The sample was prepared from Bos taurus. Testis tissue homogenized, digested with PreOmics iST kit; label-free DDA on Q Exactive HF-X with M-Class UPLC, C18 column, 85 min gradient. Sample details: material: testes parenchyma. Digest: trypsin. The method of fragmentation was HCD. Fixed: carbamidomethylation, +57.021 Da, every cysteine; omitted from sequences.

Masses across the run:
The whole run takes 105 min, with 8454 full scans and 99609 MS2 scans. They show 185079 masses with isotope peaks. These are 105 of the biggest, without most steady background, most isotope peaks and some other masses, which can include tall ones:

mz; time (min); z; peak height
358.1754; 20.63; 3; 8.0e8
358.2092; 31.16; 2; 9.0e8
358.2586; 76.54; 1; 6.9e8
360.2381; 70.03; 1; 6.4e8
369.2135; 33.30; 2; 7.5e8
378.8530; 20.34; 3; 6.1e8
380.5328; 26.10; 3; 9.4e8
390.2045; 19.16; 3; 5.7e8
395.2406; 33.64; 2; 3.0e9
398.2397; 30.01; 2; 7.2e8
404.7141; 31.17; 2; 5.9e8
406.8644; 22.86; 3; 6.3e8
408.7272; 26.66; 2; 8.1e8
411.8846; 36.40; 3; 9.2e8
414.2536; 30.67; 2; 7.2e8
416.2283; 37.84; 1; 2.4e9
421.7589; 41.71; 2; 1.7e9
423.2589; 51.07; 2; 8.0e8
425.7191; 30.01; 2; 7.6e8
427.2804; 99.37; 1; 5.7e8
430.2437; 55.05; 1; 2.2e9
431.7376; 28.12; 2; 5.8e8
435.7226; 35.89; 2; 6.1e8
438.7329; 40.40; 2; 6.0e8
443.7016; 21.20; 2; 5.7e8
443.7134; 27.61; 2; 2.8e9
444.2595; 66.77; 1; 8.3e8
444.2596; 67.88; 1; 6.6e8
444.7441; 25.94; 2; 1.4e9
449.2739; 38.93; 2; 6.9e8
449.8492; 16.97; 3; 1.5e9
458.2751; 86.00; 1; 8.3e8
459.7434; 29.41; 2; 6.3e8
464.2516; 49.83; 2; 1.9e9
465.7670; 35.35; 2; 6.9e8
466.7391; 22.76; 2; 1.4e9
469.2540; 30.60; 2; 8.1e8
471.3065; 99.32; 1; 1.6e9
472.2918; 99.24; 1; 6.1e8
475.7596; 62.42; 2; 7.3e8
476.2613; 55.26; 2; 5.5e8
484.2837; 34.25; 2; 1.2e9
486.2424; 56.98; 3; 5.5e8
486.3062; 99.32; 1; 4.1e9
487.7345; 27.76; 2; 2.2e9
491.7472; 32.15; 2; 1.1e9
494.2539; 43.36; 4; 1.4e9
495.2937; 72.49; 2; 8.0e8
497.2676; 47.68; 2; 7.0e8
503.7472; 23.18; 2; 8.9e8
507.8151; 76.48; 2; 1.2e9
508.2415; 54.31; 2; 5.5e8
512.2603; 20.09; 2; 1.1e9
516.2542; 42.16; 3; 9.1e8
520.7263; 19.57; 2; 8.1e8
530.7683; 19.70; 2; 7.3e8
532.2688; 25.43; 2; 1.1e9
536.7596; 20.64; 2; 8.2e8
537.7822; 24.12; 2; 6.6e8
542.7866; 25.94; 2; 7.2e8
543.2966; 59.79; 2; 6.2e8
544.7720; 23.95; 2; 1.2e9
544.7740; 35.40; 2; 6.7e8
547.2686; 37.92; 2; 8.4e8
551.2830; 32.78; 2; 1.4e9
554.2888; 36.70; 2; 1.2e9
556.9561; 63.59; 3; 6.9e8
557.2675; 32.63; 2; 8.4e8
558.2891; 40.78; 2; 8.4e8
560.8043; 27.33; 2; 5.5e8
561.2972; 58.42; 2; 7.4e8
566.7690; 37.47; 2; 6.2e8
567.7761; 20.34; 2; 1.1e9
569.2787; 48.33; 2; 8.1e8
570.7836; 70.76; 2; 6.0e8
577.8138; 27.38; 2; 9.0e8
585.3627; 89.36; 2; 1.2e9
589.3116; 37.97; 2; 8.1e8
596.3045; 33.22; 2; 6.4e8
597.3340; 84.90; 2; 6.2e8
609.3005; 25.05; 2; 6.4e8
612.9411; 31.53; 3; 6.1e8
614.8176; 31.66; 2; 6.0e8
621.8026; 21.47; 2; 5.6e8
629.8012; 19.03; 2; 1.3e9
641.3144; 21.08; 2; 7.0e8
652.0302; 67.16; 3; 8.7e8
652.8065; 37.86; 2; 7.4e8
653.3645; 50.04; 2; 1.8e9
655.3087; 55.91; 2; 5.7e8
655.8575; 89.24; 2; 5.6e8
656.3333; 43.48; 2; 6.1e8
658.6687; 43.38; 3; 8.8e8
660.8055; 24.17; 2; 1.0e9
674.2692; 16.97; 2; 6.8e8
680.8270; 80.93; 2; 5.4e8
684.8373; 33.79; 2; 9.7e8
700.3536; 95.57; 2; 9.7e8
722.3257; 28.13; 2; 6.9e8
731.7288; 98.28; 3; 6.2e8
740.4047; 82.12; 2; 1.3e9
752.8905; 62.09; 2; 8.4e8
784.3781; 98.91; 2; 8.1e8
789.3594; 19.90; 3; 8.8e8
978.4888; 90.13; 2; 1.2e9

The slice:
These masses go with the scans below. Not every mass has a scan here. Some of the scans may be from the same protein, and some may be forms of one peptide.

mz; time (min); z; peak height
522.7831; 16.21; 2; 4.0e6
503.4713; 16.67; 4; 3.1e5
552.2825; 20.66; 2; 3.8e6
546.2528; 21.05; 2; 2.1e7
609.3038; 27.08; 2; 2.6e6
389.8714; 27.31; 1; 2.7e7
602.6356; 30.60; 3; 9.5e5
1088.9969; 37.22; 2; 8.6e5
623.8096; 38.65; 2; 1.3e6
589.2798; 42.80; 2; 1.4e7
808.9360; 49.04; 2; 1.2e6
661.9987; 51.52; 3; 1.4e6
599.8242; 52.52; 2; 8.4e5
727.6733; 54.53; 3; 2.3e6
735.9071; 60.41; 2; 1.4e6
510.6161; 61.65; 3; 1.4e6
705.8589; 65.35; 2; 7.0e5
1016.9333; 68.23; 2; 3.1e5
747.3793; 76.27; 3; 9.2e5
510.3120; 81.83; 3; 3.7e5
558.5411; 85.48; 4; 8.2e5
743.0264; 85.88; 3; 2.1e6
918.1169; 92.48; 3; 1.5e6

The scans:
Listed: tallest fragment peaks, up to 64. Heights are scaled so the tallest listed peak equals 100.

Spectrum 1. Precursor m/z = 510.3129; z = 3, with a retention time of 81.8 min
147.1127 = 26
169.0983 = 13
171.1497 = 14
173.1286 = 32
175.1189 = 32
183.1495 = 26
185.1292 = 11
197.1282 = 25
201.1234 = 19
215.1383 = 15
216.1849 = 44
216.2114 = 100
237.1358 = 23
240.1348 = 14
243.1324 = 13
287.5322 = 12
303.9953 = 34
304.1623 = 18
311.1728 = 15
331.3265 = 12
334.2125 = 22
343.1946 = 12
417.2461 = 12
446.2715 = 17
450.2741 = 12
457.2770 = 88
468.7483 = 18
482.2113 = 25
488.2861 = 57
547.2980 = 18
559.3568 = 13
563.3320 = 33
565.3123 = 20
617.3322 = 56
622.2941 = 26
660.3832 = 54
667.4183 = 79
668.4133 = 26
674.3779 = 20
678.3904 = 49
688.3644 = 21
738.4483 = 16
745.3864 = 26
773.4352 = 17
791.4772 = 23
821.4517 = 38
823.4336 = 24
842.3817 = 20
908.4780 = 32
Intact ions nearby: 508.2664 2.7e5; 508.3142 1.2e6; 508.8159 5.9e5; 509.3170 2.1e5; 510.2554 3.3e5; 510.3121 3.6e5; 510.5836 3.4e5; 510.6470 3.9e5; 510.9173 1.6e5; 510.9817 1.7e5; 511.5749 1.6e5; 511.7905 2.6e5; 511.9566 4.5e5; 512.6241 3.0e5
Sequence: VHGALSLLAPLPAAAK (probable)
Fragment assignments: 147.1127 -> y1+, 201.1234 -> y2-NH3+, 237.1358 -> b2+, 240.1348 -> internal-PAA, 311.1728 -> internal-PAAA, 334.2125 -> y7++, 343.1946 -> y4-NH3+, 450.2741 -> internal-PLPAA, 457.2770 -> y5+, 547.2980 -> b6-H2O+, 565.3123 -> b6+, 660.3832 -> b7-H2O+, 667.4183 -> y7+, 678.3904 -> b7+, 738.4483 -> y8+, 791.4772 -> b8+

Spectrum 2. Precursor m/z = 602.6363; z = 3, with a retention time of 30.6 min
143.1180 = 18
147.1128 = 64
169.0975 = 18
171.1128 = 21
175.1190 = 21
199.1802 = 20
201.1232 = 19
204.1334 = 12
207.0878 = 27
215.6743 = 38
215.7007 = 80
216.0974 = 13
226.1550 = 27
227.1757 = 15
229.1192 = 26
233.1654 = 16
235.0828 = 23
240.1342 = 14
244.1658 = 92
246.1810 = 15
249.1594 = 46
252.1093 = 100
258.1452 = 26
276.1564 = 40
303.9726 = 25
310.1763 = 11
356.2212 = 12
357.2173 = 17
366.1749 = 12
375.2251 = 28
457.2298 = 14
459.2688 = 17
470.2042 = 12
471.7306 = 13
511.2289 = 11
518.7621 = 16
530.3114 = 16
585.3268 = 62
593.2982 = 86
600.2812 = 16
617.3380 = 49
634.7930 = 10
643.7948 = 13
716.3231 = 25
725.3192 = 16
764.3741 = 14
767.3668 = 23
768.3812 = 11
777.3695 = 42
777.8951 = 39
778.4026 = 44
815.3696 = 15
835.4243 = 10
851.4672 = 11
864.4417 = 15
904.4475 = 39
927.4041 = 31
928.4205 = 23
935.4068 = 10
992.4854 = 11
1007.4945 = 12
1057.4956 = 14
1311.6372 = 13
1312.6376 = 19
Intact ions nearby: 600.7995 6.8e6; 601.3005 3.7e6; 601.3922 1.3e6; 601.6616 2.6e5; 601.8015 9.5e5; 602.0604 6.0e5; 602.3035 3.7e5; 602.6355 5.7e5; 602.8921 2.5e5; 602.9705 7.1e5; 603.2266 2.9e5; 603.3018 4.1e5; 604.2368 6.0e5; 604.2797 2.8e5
Sequence: HNPAVTGHQEQSYLPK (secure)
Fragment assignments: 147.1128 -> y1+, 226.1550 -> y2-H2O+, 235.0828 -> b2-NH3+, 240.1342 -> internal-VTG-H2O, 244.1658 -> y2+, 252.1093 -> b2+, 258.1452 -> internal-VTG, 471.7306 -> b9++, 600.2812 -> b11++, 634.7930 -> b12-H2O++, 643.7948 -> b12++, 716.3231 -> b13-H2O++, 725.3192 -> b13++, 777.8951 -> y14++, 778.4026 -> y14++ isotope, 864.4417 -> y7+, 992.4854 -> y8+

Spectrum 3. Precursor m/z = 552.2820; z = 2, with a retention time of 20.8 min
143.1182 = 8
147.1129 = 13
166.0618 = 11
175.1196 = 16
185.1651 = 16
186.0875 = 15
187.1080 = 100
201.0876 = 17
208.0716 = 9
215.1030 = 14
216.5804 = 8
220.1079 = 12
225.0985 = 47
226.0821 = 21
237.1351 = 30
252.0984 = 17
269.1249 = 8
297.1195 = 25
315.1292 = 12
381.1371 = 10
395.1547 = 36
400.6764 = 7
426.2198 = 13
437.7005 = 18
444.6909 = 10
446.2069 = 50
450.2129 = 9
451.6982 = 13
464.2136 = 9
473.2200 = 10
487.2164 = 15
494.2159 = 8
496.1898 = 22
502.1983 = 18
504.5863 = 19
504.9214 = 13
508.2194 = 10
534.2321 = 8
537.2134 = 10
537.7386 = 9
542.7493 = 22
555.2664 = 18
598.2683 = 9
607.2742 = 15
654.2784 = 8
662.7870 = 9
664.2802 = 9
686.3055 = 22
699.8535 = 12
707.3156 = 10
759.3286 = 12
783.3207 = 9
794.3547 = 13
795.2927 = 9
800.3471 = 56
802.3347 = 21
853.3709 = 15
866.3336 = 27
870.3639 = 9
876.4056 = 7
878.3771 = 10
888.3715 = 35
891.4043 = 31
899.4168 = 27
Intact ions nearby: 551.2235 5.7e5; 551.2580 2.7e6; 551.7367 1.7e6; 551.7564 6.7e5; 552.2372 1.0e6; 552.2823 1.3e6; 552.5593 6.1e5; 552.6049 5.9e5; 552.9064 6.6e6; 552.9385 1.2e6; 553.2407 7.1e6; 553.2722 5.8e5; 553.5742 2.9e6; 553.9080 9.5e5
Sequence: VLPSEQDSTK (probable)
Fragment assignments: 147.1129 -> y1+, 185.1651 -> a2+, 446.2069 -> y8++, 450.2129 -> y4+, 707.3156 -> y6+, 794.3547 -> y7+, 891.4043 -> y8+
Another precursor seems to contribute: ENAEEGQVNMENHR [z=3] - 175.1196 -> y1+, 315.1292 -> b3+, 426.2198 -> y3+, 555.2664 -> y4+, 686.3055 -> y5+, 800.3471 -> y6+, 899.4168 -> y7+

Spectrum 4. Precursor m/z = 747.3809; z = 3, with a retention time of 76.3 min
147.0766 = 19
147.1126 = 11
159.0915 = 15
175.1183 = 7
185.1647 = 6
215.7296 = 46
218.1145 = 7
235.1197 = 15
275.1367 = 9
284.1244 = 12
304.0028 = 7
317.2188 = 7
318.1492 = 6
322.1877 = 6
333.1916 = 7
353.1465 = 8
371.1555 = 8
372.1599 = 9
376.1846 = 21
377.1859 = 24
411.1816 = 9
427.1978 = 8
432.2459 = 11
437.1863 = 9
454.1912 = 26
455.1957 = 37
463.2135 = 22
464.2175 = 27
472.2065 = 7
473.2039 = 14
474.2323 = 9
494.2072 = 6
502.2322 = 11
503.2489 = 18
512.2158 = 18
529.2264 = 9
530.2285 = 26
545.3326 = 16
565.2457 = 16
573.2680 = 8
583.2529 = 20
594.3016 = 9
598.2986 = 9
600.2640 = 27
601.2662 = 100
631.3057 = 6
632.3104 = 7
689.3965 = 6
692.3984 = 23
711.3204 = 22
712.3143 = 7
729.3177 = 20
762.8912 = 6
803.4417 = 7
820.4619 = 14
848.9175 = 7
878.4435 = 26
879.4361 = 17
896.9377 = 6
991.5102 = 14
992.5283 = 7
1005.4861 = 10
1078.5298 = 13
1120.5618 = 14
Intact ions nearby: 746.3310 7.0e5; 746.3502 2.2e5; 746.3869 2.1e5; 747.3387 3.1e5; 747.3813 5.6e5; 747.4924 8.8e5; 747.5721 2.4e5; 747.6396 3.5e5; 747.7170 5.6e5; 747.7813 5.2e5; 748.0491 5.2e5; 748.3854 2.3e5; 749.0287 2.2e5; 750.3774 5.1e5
Sequence: no confident match

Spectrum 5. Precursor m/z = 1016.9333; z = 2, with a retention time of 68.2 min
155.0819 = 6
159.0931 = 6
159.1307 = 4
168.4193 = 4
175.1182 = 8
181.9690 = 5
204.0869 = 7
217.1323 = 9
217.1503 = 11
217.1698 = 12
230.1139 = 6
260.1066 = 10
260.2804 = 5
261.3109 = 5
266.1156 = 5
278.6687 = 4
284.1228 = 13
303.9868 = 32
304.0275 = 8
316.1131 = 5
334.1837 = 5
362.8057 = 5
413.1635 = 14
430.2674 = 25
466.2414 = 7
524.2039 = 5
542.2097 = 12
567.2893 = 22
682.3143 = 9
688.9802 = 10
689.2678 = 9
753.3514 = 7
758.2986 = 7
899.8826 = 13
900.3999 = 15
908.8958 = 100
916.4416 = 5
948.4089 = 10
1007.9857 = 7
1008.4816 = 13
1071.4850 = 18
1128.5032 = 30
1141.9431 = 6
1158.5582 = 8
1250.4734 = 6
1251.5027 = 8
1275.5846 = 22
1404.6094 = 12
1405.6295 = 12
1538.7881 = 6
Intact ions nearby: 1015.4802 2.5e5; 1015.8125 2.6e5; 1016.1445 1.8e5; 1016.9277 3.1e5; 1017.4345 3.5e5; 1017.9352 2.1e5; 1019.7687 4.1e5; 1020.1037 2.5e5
Sequence: SEPGEEEFGGNFADTGSFR (secure)
Fragment assignments: 155.0819 -> internal-PG, 175.1182 -> y1+, 266.1156 -> internal-EPG-H2O, 284.1228 -> internal-EPG, 316.1131 -> internal-GEE, 413.1635 -> internal-EPGE, 466.2414 -> y4+, 542.2097 -> internal-PGEEE, 567.2893 -> y5+, 682.3143 -> y6+, 753.3514 -> y7+, 899.8826 -> y17-H2O++, 908.8958 -> y17++, 1071.4850 -> y10+, 1128.5032 -> y11+, 1275.5846 -> y12+, 1404.6094 -> y13+

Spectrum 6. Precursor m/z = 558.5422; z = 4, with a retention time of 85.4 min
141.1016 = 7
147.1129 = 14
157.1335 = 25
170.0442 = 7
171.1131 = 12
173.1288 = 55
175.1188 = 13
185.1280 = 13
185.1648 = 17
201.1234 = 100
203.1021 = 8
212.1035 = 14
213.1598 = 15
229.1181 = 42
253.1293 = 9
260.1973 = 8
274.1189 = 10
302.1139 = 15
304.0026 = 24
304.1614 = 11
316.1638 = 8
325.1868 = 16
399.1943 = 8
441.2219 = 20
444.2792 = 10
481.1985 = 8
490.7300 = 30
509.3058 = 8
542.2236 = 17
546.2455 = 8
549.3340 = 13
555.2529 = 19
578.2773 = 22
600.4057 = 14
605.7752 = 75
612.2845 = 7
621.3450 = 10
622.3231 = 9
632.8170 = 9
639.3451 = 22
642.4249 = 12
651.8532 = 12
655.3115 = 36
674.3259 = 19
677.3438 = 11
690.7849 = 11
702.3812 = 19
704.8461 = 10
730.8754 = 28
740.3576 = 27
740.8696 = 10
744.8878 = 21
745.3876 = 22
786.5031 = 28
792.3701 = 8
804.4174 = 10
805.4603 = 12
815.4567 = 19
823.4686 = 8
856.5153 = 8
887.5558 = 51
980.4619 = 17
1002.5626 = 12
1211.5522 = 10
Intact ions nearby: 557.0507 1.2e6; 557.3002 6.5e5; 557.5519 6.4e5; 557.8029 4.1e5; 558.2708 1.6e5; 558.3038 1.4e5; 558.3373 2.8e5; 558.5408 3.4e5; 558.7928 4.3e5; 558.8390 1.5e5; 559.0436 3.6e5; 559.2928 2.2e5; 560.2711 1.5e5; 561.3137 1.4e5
Sequence: SLNPNLLAVVTESTDVHHER (secure)
Fragment assignments: 157.1335 -> internal-LA-CO, 171.1131 -> internal-AV, 173.1288 -> a2+, 175.1188 -> y1+, 185.1280 -> internal-LA, 201.1234 -> b2+, 212.1035 -> internal-NP, 304.1614 -> y2+, 325.1868 -> internal-LNP, 441.2219 -> y3+, 490.7300 -> y8++, 509.3058 -> internal-PNLLA, 546.2455 -> y9-H2O++, 555.2529 -> y9++, 578.2773 -> y4+, 605.7752 -> y10++, 621.3450 -> b6-H2O+, 622.3231 -> b6-NH3+, 639.3451 -> b6+, 655.3115 -> y11++, 677.3438 -> y5+, 704.8461 -> y12++, 740.3576 -> y13++, 792.3701 -> y6+, 805.4603 -> b8-H2O+, 823.4686 -> b8+, 980.4619 -> y8+

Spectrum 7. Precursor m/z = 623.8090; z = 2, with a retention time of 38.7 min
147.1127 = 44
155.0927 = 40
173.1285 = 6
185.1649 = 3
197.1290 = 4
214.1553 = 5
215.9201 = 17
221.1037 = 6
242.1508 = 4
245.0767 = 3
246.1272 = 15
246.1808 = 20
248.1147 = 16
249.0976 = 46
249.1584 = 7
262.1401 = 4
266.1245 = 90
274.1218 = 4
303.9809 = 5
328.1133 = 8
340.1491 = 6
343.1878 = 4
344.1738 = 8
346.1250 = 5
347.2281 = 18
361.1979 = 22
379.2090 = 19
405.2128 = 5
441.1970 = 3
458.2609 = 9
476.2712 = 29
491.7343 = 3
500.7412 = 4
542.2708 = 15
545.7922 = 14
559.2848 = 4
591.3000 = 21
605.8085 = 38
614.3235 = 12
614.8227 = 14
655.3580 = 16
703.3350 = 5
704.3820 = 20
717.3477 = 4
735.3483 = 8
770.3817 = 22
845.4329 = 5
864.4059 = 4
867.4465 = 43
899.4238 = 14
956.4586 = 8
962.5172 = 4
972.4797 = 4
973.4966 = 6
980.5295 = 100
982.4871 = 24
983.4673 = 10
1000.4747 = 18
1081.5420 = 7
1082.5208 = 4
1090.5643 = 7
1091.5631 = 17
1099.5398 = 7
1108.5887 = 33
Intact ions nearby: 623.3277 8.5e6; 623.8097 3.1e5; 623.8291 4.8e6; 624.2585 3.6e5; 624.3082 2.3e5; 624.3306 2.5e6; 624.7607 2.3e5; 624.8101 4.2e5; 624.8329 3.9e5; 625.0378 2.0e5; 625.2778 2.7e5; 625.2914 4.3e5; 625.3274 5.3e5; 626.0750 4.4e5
Sequence: CLQNENLIDK (probable)
Fragment assignments: 147.1127 -> y1+, 246.1272 -> a2+, 262.1401 -> y2+, 274.1218 -> b2+, 845.4329 -> y7+, 956.4586 -> y8-NH3+, 973.4966 -> y8+
Another precursor seems to contribute: HQLYIDETVK [z=2] - 246.1808 -> y2+, 266.1245 -> b2+, 347.2281 -> y3+, 379.2090 -> b3+, 476.2712 -> y4+, 542.2708 -> b4+, 591.3000 -> y5+, 655.3580 -> b5+, 704.3820 -> y6+, 770.3817 -> b6+, 867.4465 -> y7+, 899.4238 -> b7+, 980.5295 -> y8+, 1000.4747 -> b8+, 1099.5398 -> b9+, 1108.5887 -> y9+

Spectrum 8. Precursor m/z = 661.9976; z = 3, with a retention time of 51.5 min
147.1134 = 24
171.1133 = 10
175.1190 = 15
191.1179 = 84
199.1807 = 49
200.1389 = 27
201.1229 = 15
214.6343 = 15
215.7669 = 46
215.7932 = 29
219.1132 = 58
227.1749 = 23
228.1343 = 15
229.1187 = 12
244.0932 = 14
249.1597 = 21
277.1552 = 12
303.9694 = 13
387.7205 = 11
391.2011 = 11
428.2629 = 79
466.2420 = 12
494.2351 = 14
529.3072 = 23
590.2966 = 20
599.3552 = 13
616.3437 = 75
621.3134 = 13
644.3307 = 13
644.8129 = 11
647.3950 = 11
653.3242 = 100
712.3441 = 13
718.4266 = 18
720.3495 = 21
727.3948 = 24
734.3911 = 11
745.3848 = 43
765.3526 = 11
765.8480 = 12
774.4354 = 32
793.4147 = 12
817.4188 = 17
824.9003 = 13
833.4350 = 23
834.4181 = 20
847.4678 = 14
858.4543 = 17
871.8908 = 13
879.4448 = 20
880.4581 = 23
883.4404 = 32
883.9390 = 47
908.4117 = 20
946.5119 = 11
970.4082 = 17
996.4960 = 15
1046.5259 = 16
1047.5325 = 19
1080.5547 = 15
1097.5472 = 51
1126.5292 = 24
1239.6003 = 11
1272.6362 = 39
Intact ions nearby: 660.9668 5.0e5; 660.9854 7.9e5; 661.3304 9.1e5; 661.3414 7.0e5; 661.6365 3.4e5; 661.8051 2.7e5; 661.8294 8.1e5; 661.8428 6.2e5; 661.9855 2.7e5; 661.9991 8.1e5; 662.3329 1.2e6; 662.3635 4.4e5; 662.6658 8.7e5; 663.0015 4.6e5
Sequence: AFVEQHPTTDLESTPGRV (probable)
Fragment assignments: 191.1179 -> a2+, 214.6343 -> y4++, 219.1132 -> b2+, 428.2629 -> y4+, 494.2351 -> internal-VEQH, 529.3072 -> y5+, 616.3437 -> y6+, 712.3441 -> b6+, 745.3848 -> y7+, 824.9003 -> y15-H2O++, 883.4404 -> y16++, 883.9390 -> y16++ isotope, 1126.5292 -> b10+, 1239.6003 -> b11+, 1272.6362 -> y12+
Another precursor seems to contribute: LITYLDQTTQK [z=2] - 147.1134 -> y1+, 227.1749 -> b2+, 720.3495 -> y6+, 833.4350 -> y7+, 996.4960 -> y8+, 1097.5472 -> y9+

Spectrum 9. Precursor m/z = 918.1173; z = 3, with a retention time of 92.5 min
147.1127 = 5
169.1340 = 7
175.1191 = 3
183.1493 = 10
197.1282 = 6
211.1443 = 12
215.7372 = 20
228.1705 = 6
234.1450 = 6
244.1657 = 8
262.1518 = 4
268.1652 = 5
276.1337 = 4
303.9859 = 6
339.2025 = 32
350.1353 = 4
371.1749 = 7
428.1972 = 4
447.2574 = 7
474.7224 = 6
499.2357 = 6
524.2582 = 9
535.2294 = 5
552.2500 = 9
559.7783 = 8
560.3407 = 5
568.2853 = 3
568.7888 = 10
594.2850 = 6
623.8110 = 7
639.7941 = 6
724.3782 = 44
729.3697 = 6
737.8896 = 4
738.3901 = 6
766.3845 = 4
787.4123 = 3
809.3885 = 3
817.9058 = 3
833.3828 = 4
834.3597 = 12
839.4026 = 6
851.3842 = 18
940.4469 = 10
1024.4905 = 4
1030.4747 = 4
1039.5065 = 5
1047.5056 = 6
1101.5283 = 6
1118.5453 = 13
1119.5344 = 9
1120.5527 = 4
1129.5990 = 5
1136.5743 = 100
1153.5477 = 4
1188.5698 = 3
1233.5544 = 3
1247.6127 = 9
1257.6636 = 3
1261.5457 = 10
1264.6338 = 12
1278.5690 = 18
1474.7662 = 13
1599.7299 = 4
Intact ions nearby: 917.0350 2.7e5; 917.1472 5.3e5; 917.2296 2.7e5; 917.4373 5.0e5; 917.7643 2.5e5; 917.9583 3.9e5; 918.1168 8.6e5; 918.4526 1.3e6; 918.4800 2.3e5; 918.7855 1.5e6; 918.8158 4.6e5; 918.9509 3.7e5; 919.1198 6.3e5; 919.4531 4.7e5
Sequence: QAGSHAPMAPVACPLQPVTDPFAFSR (secure)
Fragment assignments: 169.1340 -> internal-PV-CO, 175.1191 -> y1+, 183.1493 -> internal-PL-CO, 197.1282 -> internal-PV, 211.1443 -> internal-PL, 262.1518 -> y2+, 268.1652 -> internal-APV, 339.2025 -> internal-PLQ, 371.1749 -> internal-CPL, 428.1972 -> internal-PVAC, 474.7224 -> b10++, 499.2357 -> internal-CPLQ, 524.2582 -> b11++, 535.2294 -> b6-NH3+, 552.2500 -> b6+, 559.7783 -> b12++, 568.7888 -> y10++, 623.8110 -> y11-H2O++, 639.7941 -> b13++, 724.3782 -> y6+, 729.3697 -> y13-NH3++, 737.8896 -> y13++, 738.3901 -> y13++ isotope, 809.3885 -> y14-NH3++, 817.9058 -> y14++, 833.3828 -> b9-H2O+, 834.3597 -> b9-NH3+, 839.4026 -> y7+, 851.3842 -> b9+, 940.4469 -> y8+, 1030.4747 -> b11-NH3+, 1039.5065 -> y9+, 1047.5056 -> b11+, 1101.5283 -> b12-NH3+, 1118.5453 -> b12+, 1119.5344 -> y10-NH3+, 1136.5743 -> y10+, 1247.6127 -> y11-NH3+, 1261.5457 -> b13-NH3+, 1264.6338 -> y11+, 1278.5690 -> b13+, 1474.7662 -> y13+, 1599.7299 -> b16-NH3+

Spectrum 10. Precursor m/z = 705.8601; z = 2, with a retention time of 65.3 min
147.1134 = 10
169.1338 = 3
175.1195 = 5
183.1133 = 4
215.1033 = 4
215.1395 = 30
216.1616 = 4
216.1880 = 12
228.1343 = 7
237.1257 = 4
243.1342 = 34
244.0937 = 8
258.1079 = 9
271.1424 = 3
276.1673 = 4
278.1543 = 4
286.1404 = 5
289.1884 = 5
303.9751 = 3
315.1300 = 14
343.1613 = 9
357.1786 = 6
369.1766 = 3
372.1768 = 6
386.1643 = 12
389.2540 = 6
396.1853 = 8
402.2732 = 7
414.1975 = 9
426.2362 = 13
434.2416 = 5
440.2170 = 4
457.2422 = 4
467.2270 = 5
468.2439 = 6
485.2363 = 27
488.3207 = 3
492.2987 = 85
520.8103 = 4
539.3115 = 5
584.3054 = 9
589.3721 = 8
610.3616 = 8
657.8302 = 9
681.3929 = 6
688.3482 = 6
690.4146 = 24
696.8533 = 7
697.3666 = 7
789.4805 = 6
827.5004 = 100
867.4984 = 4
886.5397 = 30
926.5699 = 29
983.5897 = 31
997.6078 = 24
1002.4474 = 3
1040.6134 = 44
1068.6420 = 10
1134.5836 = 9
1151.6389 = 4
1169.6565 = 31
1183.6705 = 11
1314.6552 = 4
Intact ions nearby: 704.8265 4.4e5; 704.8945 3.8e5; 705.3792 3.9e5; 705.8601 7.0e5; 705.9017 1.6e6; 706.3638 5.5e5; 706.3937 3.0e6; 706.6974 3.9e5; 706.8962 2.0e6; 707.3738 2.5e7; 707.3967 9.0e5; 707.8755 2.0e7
Sequence: ENYHYVTILMK (uncertain)
Fragment assignments: 147.1134 -> y1+, 244.0937 -> b2+, 278.1543 -> y2+, 696.8533 -> prec-H2O++, 867.4984 -> y7+
Another precursor seems to contribute: LEEGPPVTTVLTR [z=2] - 175.1195 -> y1+, 243.1342 -> b2+, 276.1673 -> y2+, 372.1768 -> b3+, 389.2540 -> y3+, 488.3207 -> y4+, 589.3721 -> y5+, 690.4146 -> y6+, 789.4805 -> y7+, 886.5397 -> y8+, 983.5897 -> y9+, 1040.6134 -> y10+, 1169.6565 -> y11+

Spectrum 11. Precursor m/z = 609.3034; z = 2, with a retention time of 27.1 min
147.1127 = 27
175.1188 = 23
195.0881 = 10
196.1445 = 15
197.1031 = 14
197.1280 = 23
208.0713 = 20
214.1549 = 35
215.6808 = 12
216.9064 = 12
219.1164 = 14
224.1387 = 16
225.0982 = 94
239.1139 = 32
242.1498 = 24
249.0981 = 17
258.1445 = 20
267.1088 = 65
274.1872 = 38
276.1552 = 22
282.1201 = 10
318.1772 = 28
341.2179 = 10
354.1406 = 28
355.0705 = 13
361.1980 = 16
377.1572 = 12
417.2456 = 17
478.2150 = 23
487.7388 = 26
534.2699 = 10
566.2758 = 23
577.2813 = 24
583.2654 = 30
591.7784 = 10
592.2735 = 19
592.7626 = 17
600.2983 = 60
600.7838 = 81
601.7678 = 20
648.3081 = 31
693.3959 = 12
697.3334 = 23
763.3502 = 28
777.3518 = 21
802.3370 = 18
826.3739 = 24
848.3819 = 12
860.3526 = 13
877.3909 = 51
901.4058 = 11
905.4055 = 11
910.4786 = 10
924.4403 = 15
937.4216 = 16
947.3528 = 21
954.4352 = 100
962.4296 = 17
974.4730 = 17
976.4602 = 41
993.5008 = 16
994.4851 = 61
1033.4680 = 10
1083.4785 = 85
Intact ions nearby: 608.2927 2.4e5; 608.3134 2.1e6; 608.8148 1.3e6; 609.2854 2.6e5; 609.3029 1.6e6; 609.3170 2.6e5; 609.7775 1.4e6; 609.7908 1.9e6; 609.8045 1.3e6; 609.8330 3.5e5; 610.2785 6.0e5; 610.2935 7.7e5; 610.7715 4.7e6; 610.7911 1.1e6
Sequence: QLVNGEVSDEK (secure)
Fragment assignments: 147.1127 -> y1+, 214.1549 -> a2+, 224.1387 -> b2-H2O+, 242.1498 -> b2+, 258.1445 -> y2-H2O+, 276.1552 -> y2+, 341.2179 -> b3+, 478.2150 -> y4+, 577.2813 -> y5+, 600.2983 -> prec-H2O++, 600.7838 -> prec-NH3++, 763.3502 -> y7+, 877.3909 -> y8+, 924.4403 -> b9-H2O+, 976.4602 -> y9+

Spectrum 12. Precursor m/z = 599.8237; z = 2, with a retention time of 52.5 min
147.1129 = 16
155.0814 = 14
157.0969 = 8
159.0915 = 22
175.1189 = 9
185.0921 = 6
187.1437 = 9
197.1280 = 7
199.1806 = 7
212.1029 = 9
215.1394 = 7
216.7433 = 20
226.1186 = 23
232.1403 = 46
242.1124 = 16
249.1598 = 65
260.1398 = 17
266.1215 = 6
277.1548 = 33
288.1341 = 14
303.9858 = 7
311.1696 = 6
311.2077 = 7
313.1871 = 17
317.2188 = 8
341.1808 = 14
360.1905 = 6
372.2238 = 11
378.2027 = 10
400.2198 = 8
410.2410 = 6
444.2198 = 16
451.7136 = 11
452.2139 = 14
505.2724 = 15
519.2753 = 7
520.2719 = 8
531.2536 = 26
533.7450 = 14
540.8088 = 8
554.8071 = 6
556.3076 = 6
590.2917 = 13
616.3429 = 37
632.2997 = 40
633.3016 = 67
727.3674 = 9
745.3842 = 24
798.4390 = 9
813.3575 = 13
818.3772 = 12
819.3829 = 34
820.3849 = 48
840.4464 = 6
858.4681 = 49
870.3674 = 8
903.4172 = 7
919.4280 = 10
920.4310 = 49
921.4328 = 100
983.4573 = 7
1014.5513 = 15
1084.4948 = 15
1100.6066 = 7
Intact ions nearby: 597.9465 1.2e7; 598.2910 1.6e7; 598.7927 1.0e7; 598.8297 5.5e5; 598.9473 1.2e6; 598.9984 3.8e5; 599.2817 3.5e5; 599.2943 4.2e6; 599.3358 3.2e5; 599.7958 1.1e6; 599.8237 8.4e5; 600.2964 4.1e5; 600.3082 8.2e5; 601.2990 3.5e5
Sequence: SPGVLEPLGSSR (secure)
Fragment assignments: 157.0969 -> a2+, 175.1189 -> y1+, 185.0921 -> b2+, 242.1124 -> b3+, 313.1871 -> a4+, 341.1808 -> b4+, 556.3076 -> y11++, 616.3429 -> y6+, 727.3674 -> y7-H2O+, 745.3842 -> y7+, 840.4464 -> y8-H2O+, 858.4681 -> y8+, 1014.5513 -> y10+

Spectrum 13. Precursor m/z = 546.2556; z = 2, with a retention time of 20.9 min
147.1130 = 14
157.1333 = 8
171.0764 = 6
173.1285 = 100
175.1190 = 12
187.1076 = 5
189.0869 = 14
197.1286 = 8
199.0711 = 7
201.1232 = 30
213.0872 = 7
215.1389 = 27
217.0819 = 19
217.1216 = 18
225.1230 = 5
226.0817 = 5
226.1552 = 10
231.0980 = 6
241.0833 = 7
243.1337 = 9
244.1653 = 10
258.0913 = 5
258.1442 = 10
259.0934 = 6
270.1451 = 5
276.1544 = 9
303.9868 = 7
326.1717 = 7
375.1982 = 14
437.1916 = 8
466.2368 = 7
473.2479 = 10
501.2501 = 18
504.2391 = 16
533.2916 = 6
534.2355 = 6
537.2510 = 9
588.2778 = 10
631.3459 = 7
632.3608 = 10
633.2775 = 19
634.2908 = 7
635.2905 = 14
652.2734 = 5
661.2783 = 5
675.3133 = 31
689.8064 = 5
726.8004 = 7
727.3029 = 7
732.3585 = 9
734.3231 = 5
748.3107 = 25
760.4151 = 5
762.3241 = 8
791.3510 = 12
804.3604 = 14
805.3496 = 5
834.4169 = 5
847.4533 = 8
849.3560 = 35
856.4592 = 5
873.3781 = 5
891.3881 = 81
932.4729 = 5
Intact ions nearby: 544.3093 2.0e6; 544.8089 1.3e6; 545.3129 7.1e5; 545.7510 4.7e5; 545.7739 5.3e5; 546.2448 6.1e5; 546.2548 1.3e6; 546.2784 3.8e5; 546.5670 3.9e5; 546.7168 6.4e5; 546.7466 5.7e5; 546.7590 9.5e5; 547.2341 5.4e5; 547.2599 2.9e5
Sequence: SLSESSPCPK (secure)
Fragment assignments: 147.1130 -> y1+, 173.1285 -> a2+, 189.0869 -> internal-SE-CO, 199.0711 -> internal-SE-H2O, 201.1232 -> b2+, 217.0819 -> internal-SE, 226.1552 -> y2-H2O+, 244.1653 -> y2+, 258.0913 -> internal-PC, 270.1451 -> b3-H2O+, 437.1916 -> y8-H2O++, 501.2501 -> y4+, 537.2510 -> prec-H2O++, 588.2778 -> y5+, 675.3133 -> y6+, 804.3604 -> y7+, 873.3781 -> y8-H2O+, 891.3881 -> y8+

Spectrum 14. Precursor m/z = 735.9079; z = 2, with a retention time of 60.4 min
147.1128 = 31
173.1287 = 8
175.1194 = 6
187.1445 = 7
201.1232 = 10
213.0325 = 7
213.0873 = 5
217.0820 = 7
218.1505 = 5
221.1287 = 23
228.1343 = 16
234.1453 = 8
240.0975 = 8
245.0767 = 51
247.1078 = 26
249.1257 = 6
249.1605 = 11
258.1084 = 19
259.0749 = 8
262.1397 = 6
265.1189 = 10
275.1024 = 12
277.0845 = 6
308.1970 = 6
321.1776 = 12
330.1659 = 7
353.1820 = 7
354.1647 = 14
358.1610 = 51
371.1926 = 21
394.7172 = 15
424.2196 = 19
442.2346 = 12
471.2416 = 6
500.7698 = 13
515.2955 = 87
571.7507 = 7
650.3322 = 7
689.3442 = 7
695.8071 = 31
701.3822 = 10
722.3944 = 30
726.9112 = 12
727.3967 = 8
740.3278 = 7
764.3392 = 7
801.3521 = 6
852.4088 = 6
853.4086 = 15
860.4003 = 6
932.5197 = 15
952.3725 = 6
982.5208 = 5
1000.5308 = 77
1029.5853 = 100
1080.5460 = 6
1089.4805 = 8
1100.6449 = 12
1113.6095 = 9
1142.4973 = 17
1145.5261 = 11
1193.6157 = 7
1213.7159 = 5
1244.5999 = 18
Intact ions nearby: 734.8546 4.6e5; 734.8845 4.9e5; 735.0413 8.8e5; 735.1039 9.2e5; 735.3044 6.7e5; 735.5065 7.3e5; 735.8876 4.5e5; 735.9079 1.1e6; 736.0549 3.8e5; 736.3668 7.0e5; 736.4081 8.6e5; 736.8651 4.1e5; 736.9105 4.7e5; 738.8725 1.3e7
Sequence: QELAPPLPAPQGPR (probable)
Fragment assignments: 175.1194 -> y1+, 240.0975 -> b2-H2O+, 258.1084 -> b2+, 308.1970 -> internal-PPL, 353.1820 -> b3-H2O+, 354.1647 -> b3-NH3+, 371.1926 -> b3+, 424.2196 -> b4-H2O+, 442.2346 -> b4+, 515.2955 -> y10++, 722.3944 -> y7+, 727.3967 -> prec-NH3++, 1029.5853 -> y10+, 1213.7159 -> y12+
Another precursor seems to contribute: DEILPTTPISEQK [z=2] - 147.1128 -> y1+, 245.0767 -> b2+, 358.1610 -> b3+, 471.2416 -> b4+, 701.3822 -> y6+, 1000.5308 -> y9+, 1113.6095 -> y10+

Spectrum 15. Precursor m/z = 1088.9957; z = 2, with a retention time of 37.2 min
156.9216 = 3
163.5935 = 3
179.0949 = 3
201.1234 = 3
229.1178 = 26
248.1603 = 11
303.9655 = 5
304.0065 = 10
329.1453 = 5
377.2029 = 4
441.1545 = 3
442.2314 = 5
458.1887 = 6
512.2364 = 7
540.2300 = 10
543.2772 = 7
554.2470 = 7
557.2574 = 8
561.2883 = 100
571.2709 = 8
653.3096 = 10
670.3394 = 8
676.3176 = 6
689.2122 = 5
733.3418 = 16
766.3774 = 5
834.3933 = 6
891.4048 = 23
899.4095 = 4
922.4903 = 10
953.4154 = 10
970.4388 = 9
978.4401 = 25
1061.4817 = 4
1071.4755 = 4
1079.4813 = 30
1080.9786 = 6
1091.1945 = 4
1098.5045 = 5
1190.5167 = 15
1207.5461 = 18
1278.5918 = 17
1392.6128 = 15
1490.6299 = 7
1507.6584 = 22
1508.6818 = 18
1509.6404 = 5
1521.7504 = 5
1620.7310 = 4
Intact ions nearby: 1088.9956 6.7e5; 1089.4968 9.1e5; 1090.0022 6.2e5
Sequence: VEVDNLDNAQTSGTGDPSETK (secure)
Fragment assignments: 201.1234 -> a2+, 229.1178 -> b2+, 248.1603 -> y2+, 329.1453 -> internal-VDN, 377.2029 -> y3+, 442.2314 -> internal-VDNL, 458.1887 -> internal-EVDN, 540.2300 -> b5-NH3+, 543.2772 -> y5-H2O+, 557.2574 -> b5+, 561.2883 -> y5+, 653.3096 -> b6-NH3+, 670.3394 -> b6+, 676.3176 -> y6+, 733.3418 -> y7+, 834.3933 -> y8+, 891.4048 -> y9+, 899.4095 -> b8+, 953.4154 -> b9-NH3+, 970.4388 -> b9+, 978.4401 -> y10+, 1061.4817 -> y11-H2O+, 1079.4813 -> y11+, 1098.5045 -> b10+, 1190.5167 -> y12-NH3+, 1207.5461 -> y12+, 1278.5918 -> y13+, 1392.6128 -> y14+, 1490.6299 -> y15-NH3+, 1507.6584 -> y15+, 1620.7310 -> y16+

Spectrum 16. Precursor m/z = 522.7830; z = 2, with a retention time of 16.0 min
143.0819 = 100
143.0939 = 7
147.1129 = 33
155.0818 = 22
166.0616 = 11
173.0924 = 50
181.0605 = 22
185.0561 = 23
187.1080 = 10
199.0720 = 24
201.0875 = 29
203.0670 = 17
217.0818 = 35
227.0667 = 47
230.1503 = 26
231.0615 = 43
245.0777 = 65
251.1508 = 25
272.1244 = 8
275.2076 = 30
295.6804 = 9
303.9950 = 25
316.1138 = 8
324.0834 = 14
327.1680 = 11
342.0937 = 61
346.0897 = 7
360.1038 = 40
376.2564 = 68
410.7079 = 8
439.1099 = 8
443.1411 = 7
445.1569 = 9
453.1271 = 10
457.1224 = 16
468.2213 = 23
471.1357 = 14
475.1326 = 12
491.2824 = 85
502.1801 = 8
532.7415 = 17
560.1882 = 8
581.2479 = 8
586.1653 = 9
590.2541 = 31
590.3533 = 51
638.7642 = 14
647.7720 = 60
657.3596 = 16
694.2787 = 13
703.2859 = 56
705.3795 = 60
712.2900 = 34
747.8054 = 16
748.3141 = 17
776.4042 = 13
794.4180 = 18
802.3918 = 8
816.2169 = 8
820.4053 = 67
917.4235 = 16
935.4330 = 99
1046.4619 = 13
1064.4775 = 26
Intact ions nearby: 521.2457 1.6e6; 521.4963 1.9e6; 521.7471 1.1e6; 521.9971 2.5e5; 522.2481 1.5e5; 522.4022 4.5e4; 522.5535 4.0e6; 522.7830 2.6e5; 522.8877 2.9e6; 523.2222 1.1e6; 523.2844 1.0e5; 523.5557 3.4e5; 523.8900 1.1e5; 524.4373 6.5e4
Sequence: unknown

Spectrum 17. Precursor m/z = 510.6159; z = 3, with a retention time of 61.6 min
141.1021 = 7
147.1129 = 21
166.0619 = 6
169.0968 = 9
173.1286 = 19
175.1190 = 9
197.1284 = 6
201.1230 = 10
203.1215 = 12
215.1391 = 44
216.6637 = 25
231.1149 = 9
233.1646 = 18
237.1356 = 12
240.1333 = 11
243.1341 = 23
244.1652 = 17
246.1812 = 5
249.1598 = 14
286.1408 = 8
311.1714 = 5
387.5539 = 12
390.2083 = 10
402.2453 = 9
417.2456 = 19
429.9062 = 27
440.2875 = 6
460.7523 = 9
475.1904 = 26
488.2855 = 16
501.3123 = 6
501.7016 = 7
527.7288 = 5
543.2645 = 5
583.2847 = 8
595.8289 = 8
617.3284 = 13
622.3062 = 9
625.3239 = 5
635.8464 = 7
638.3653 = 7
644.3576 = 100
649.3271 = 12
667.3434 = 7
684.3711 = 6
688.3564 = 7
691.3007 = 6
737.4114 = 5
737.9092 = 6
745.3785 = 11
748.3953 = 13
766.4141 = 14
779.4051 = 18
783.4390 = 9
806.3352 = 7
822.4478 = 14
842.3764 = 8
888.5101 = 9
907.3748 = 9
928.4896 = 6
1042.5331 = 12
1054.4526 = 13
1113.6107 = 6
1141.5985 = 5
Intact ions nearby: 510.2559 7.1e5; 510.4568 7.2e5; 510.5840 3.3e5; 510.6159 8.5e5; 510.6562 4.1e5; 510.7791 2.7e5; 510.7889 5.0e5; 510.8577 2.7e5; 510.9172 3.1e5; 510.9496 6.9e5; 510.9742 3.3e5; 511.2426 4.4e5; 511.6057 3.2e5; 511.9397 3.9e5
Sequence: LEPERLEFVGNVK (secure)
Fragment assignments: 147.1129 -> y1+, 215.1391 -> a2+, 243.1341 -> b2+, 246.1812 -> y2+, 417.2456 -> y4+, 429.9062 -> y11+++, 595.8289 -> y10++, 635.8464 -> y11-NH3++, 644.3576 -> y11++

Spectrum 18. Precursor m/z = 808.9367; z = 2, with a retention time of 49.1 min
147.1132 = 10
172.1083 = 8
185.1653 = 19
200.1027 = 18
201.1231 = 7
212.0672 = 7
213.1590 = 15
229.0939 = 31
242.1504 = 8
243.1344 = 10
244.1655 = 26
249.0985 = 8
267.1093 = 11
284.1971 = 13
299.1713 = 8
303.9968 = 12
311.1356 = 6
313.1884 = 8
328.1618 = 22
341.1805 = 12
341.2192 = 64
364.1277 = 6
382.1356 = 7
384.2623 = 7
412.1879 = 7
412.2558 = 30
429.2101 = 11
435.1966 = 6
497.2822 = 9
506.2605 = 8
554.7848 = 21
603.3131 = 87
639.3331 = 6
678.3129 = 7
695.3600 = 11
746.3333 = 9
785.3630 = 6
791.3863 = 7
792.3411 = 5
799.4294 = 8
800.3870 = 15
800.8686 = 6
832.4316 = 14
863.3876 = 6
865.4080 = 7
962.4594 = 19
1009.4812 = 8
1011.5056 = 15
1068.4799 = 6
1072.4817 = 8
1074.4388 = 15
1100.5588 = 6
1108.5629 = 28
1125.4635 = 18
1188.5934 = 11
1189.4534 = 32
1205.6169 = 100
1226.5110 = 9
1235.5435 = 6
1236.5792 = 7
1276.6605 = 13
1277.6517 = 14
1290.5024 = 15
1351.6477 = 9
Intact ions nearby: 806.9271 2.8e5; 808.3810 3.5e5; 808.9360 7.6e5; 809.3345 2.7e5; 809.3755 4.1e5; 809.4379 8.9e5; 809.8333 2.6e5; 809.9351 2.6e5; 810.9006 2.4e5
Sequence: VLQAPPPDVGNGEVPK (secure)
Fragment assignments: 147.1132 -> y1+, 172.1083 -> internal-QA-CO, 185.1653 -> a2+, 200.1027 -> internal-QA, 213.1590 -> b2+, 242.1504 -> internal-LQ, 244.1655 -> y2+, 313.1884 -> internal-LQA, 341.2192 -> b3+, 384.2623 -> a4+, 412.2558 -> b4+, 506.2605 -> y10++, 554.7848 -> y11++, 603.3131 -> y12++, 799.4294 -> y8+, 1011.5056 -> y10+, 1108.5629 -> y11+, 1188.5934 -> y12-NH3+, 1205.6169 -> y12+, 1276.6605 -> y13+
Another precursor seems to contribute: NNVTPDMMEEM(+15.99)YK [z=2] - 229.0939 -> b2+, 328.1618 -> b3+, 429.2101 -> b4+, 1189.4534 -> y9+, 1290.5024 -> y10+

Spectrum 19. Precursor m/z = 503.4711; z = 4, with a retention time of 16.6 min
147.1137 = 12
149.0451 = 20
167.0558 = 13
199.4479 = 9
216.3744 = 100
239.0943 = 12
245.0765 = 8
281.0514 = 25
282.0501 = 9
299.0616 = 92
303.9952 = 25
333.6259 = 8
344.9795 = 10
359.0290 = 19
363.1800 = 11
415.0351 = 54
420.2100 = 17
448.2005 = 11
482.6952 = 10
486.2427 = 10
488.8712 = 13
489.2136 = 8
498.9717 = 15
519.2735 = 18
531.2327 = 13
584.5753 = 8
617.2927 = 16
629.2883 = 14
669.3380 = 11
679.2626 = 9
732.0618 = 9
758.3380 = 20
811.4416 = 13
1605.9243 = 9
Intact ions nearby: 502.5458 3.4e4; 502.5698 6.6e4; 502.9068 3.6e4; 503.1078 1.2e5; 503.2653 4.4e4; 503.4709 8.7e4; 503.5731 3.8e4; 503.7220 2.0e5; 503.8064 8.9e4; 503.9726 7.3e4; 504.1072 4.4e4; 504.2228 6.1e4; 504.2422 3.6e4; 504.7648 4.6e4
Sequence: DRVEEEHEDESHVGSEK (probable)
Fragment assignments: 147.1137 -> y1+, 363.1800 -> y7-H2O++, 420.2100 -> y4+, 448.2005 -> b7++, 498.9717 -> prec-H2O++++, 519.2735 -> y5+, 531.2327 -> b13+++, 629.2883 -> b5+, 758.3380 -> b6+

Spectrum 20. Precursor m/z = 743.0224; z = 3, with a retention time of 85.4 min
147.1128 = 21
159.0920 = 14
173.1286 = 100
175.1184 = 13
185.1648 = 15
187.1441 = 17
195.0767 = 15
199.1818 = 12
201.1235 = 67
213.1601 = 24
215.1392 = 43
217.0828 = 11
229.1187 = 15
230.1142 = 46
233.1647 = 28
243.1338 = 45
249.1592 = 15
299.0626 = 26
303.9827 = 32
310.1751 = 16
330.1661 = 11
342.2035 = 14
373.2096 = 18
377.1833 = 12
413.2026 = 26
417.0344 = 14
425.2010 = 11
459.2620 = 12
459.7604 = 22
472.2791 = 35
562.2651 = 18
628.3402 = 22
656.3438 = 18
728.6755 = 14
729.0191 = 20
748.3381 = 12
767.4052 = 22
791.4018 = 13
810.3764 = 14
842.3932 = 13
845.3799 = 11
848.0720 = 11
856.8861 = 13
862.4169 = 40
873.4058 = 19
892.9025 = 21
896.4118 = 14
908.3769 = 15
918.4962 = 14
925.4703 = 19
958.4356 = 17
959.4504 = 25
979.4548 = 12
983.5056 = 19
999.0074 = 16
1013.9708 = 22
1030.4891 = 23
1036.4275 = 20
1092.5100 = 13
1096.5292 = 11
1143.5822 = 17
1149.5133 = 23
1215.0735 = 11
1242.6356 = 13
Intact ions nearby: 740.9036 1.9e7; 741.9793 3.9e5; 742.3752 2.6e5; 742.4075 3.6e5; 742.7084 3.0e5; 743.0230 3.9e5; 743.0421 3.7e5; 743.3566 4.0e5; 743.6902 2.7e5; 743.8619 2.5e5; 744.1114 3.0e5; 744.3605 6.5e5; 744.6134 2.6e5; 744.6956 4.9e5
Sequence: TVLETYGTNVLQCWHDYK (secure)
Fragment assignments: 147.1128 -> y1+, 159.0920 -> immonium W, 173.1286 -> a2+, 201.1235 -> b2+, 310.1751 -> y2+, 342.2035 -> internal-VLE, 425.2010 -> y3+, 562.2651 -> y4+, 748.3381 -> y5+, 842.3932 -> y13++, 892.9025 -> y14++, 908.3769 -> y6+, 959.4504 -> b16++, 979.4548 -> b9+, 1013.9708 -> y16++, 1036.4275 -> y7+, 1149.5133 -> y8+

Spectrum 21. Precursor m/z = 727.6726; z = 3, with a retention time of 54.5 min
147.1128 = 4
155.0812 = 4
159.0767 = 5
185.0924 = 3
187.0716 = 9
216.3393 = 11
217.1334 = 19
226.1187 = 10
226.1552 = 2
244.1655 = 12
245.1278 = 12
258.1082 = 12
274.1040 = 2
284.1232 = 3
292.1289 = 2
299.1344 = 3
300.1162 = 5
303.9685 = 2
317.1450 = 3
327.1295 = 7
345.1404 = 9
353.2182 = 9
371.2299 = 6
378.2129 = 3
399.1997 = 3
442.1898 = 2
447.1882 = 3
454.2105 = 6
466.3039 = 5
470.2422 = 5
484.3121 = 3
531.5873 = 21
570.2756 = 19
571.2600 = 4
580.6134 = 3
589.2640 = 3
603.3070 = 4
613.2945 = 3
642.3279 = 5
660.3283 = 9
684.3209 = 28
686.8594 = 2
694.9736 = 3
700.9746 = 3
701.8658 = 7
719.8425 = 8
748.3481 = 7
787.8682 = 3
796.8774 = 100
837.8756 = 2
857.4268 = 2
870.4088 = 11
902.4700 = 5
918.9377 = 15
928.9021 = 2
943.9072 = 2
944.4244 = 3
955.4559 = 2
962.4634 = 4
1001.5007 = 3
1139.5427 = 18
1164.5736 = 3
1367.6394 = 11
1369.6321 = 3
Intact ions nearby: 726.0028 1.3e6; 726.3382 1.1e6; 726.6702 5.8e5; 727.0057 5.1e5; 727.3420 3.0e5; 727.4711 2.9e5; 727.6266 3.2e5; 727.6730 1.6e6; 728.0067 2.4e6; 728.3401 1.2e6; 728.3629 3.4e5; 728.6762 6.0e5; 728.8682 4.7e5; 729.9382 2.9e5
Sequence: ADASPFPGAPMPSASHGPETTR (secure)
Fragment assignments: 155.0812 -> internal-PG, 159.0767 -> a2+, 185.0924 -> internal-SP, 187.0716 -> b2+, 217.1334 -> internal-PF-CO, 226.1187 -> internal-PGA, 245.1278 -> internal-PF, 258.1082 -> b3+, 274.1040 -> internal-DAS, 284.1232 -> internal-GPE, 317.1450 -> a4+, 327.1295 -> b4-H2O+, 345.1404 -> b4+, 399.1997 -> y7++, 442.1898 -> b5+, 454.2105 -> internal-PGAPM, 470.2422 -> internal-PFPGA, 570.2756 -> y11++, 571.2600 -> b6-H2O+, 589.2640 -> b6+, 603.3070 -> y5+, 642.3279 -> y6-H2O+, 660.3283 -> y6+, 684.3209 -> y13++, 719.8425 -> y14++, 748.3481 -> y15++, 787.8682 -> y16-H2O++, 796.8774 -> y16++, 870.4088 -> y17++, 918.9377 -> y18++, 944.4244 -> b20-H2O++, 955.4559 -> y9+, 962.4634 -> y19++, 1139.5427 -> y11+, 1367.6394 -> y13+

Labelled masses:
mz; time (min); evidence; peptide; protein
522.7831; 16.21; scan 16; unknown; -
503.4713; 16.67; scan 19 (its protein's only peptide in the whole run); DRVEEEHEDESHVGSEK; GPBP1 (rests on one peptide)
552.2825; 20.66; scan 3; VLPSEQDSTK; RSF1
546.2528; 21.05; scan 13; SLSESSPCPK; SRRM2
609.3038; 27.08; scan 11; QLVNGEVSDEK; RSF1
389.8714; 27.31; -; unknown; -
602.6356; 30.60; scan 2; HNPAVTGHQEQSYLPK; LARP4
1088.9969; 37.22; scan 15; VEVDNLDNAQTSGTGDPSETK; RSF1
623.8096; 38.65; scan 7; CLQNENLIDK; SEC16A
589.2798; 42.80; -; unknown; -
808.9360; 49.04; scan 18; VLQAPPPDVGNGEVPK; RSF1
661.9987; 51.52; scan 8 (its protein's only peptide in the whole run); AFVEQHPTTDLESTPGRV; NCF2 (rests on one peptide)
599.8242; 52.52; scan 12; SPGVLEPLGSSR; SRRM2
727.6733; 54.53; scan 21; ADASPFPGAPMPSASHGPETTR; SEC16A
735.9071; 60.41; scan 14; QELAPPLPAPQGPR; SEC16A
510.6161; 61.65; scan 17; LEPERLEFVGNVK; RSF1
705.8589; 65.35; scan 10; ENYHYVTILMK (uncertain); NUDT15, if the peptide is right
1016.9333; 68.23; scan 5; SEPGEEEFGGNFADTGSFR; SEC16A
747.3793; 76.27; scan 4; unknown; -
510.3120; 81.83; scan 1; VHGALSLLAPLPAAAK; ZNF579
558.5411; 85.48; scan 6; SLNPNLLAVVTESTDVHHER; EMC1
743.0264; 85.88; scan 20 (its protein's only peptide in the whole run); TVLETYGTNVLQCWHDYK; RAMP2 (rests on one peptide)
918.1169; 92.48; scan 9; QAGSHAPMAPVACPLQPVTDPFAFSR; SEC16A

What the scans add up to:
- Scans 3, 11, 15, 17 and 18: 5 peptides of Remodeling and spacing factor 1 (RSF1, A0AAA9T3P5). These scans cover residues 50-65, 387-399, 481-491, 713-733 and 1361-1370 of its 1473 residues.
- Scans 5, 7, 9, 14 and 21: 5 peptides of Protein transport protein sec16 (SEC16A, F1N6K7). These scans cover residues 34-59, 119-140, 1053-1066, 1502-1511 and 2021-2039 of its 2328 residues.
- Scans 12 and 13: 2 peptides of Serine/arginine repetitive matrix 2 (SRRM2, A0A3Q1M0D6). These scans cover residues 776-785 and 2114-2125 of its 2741 residues.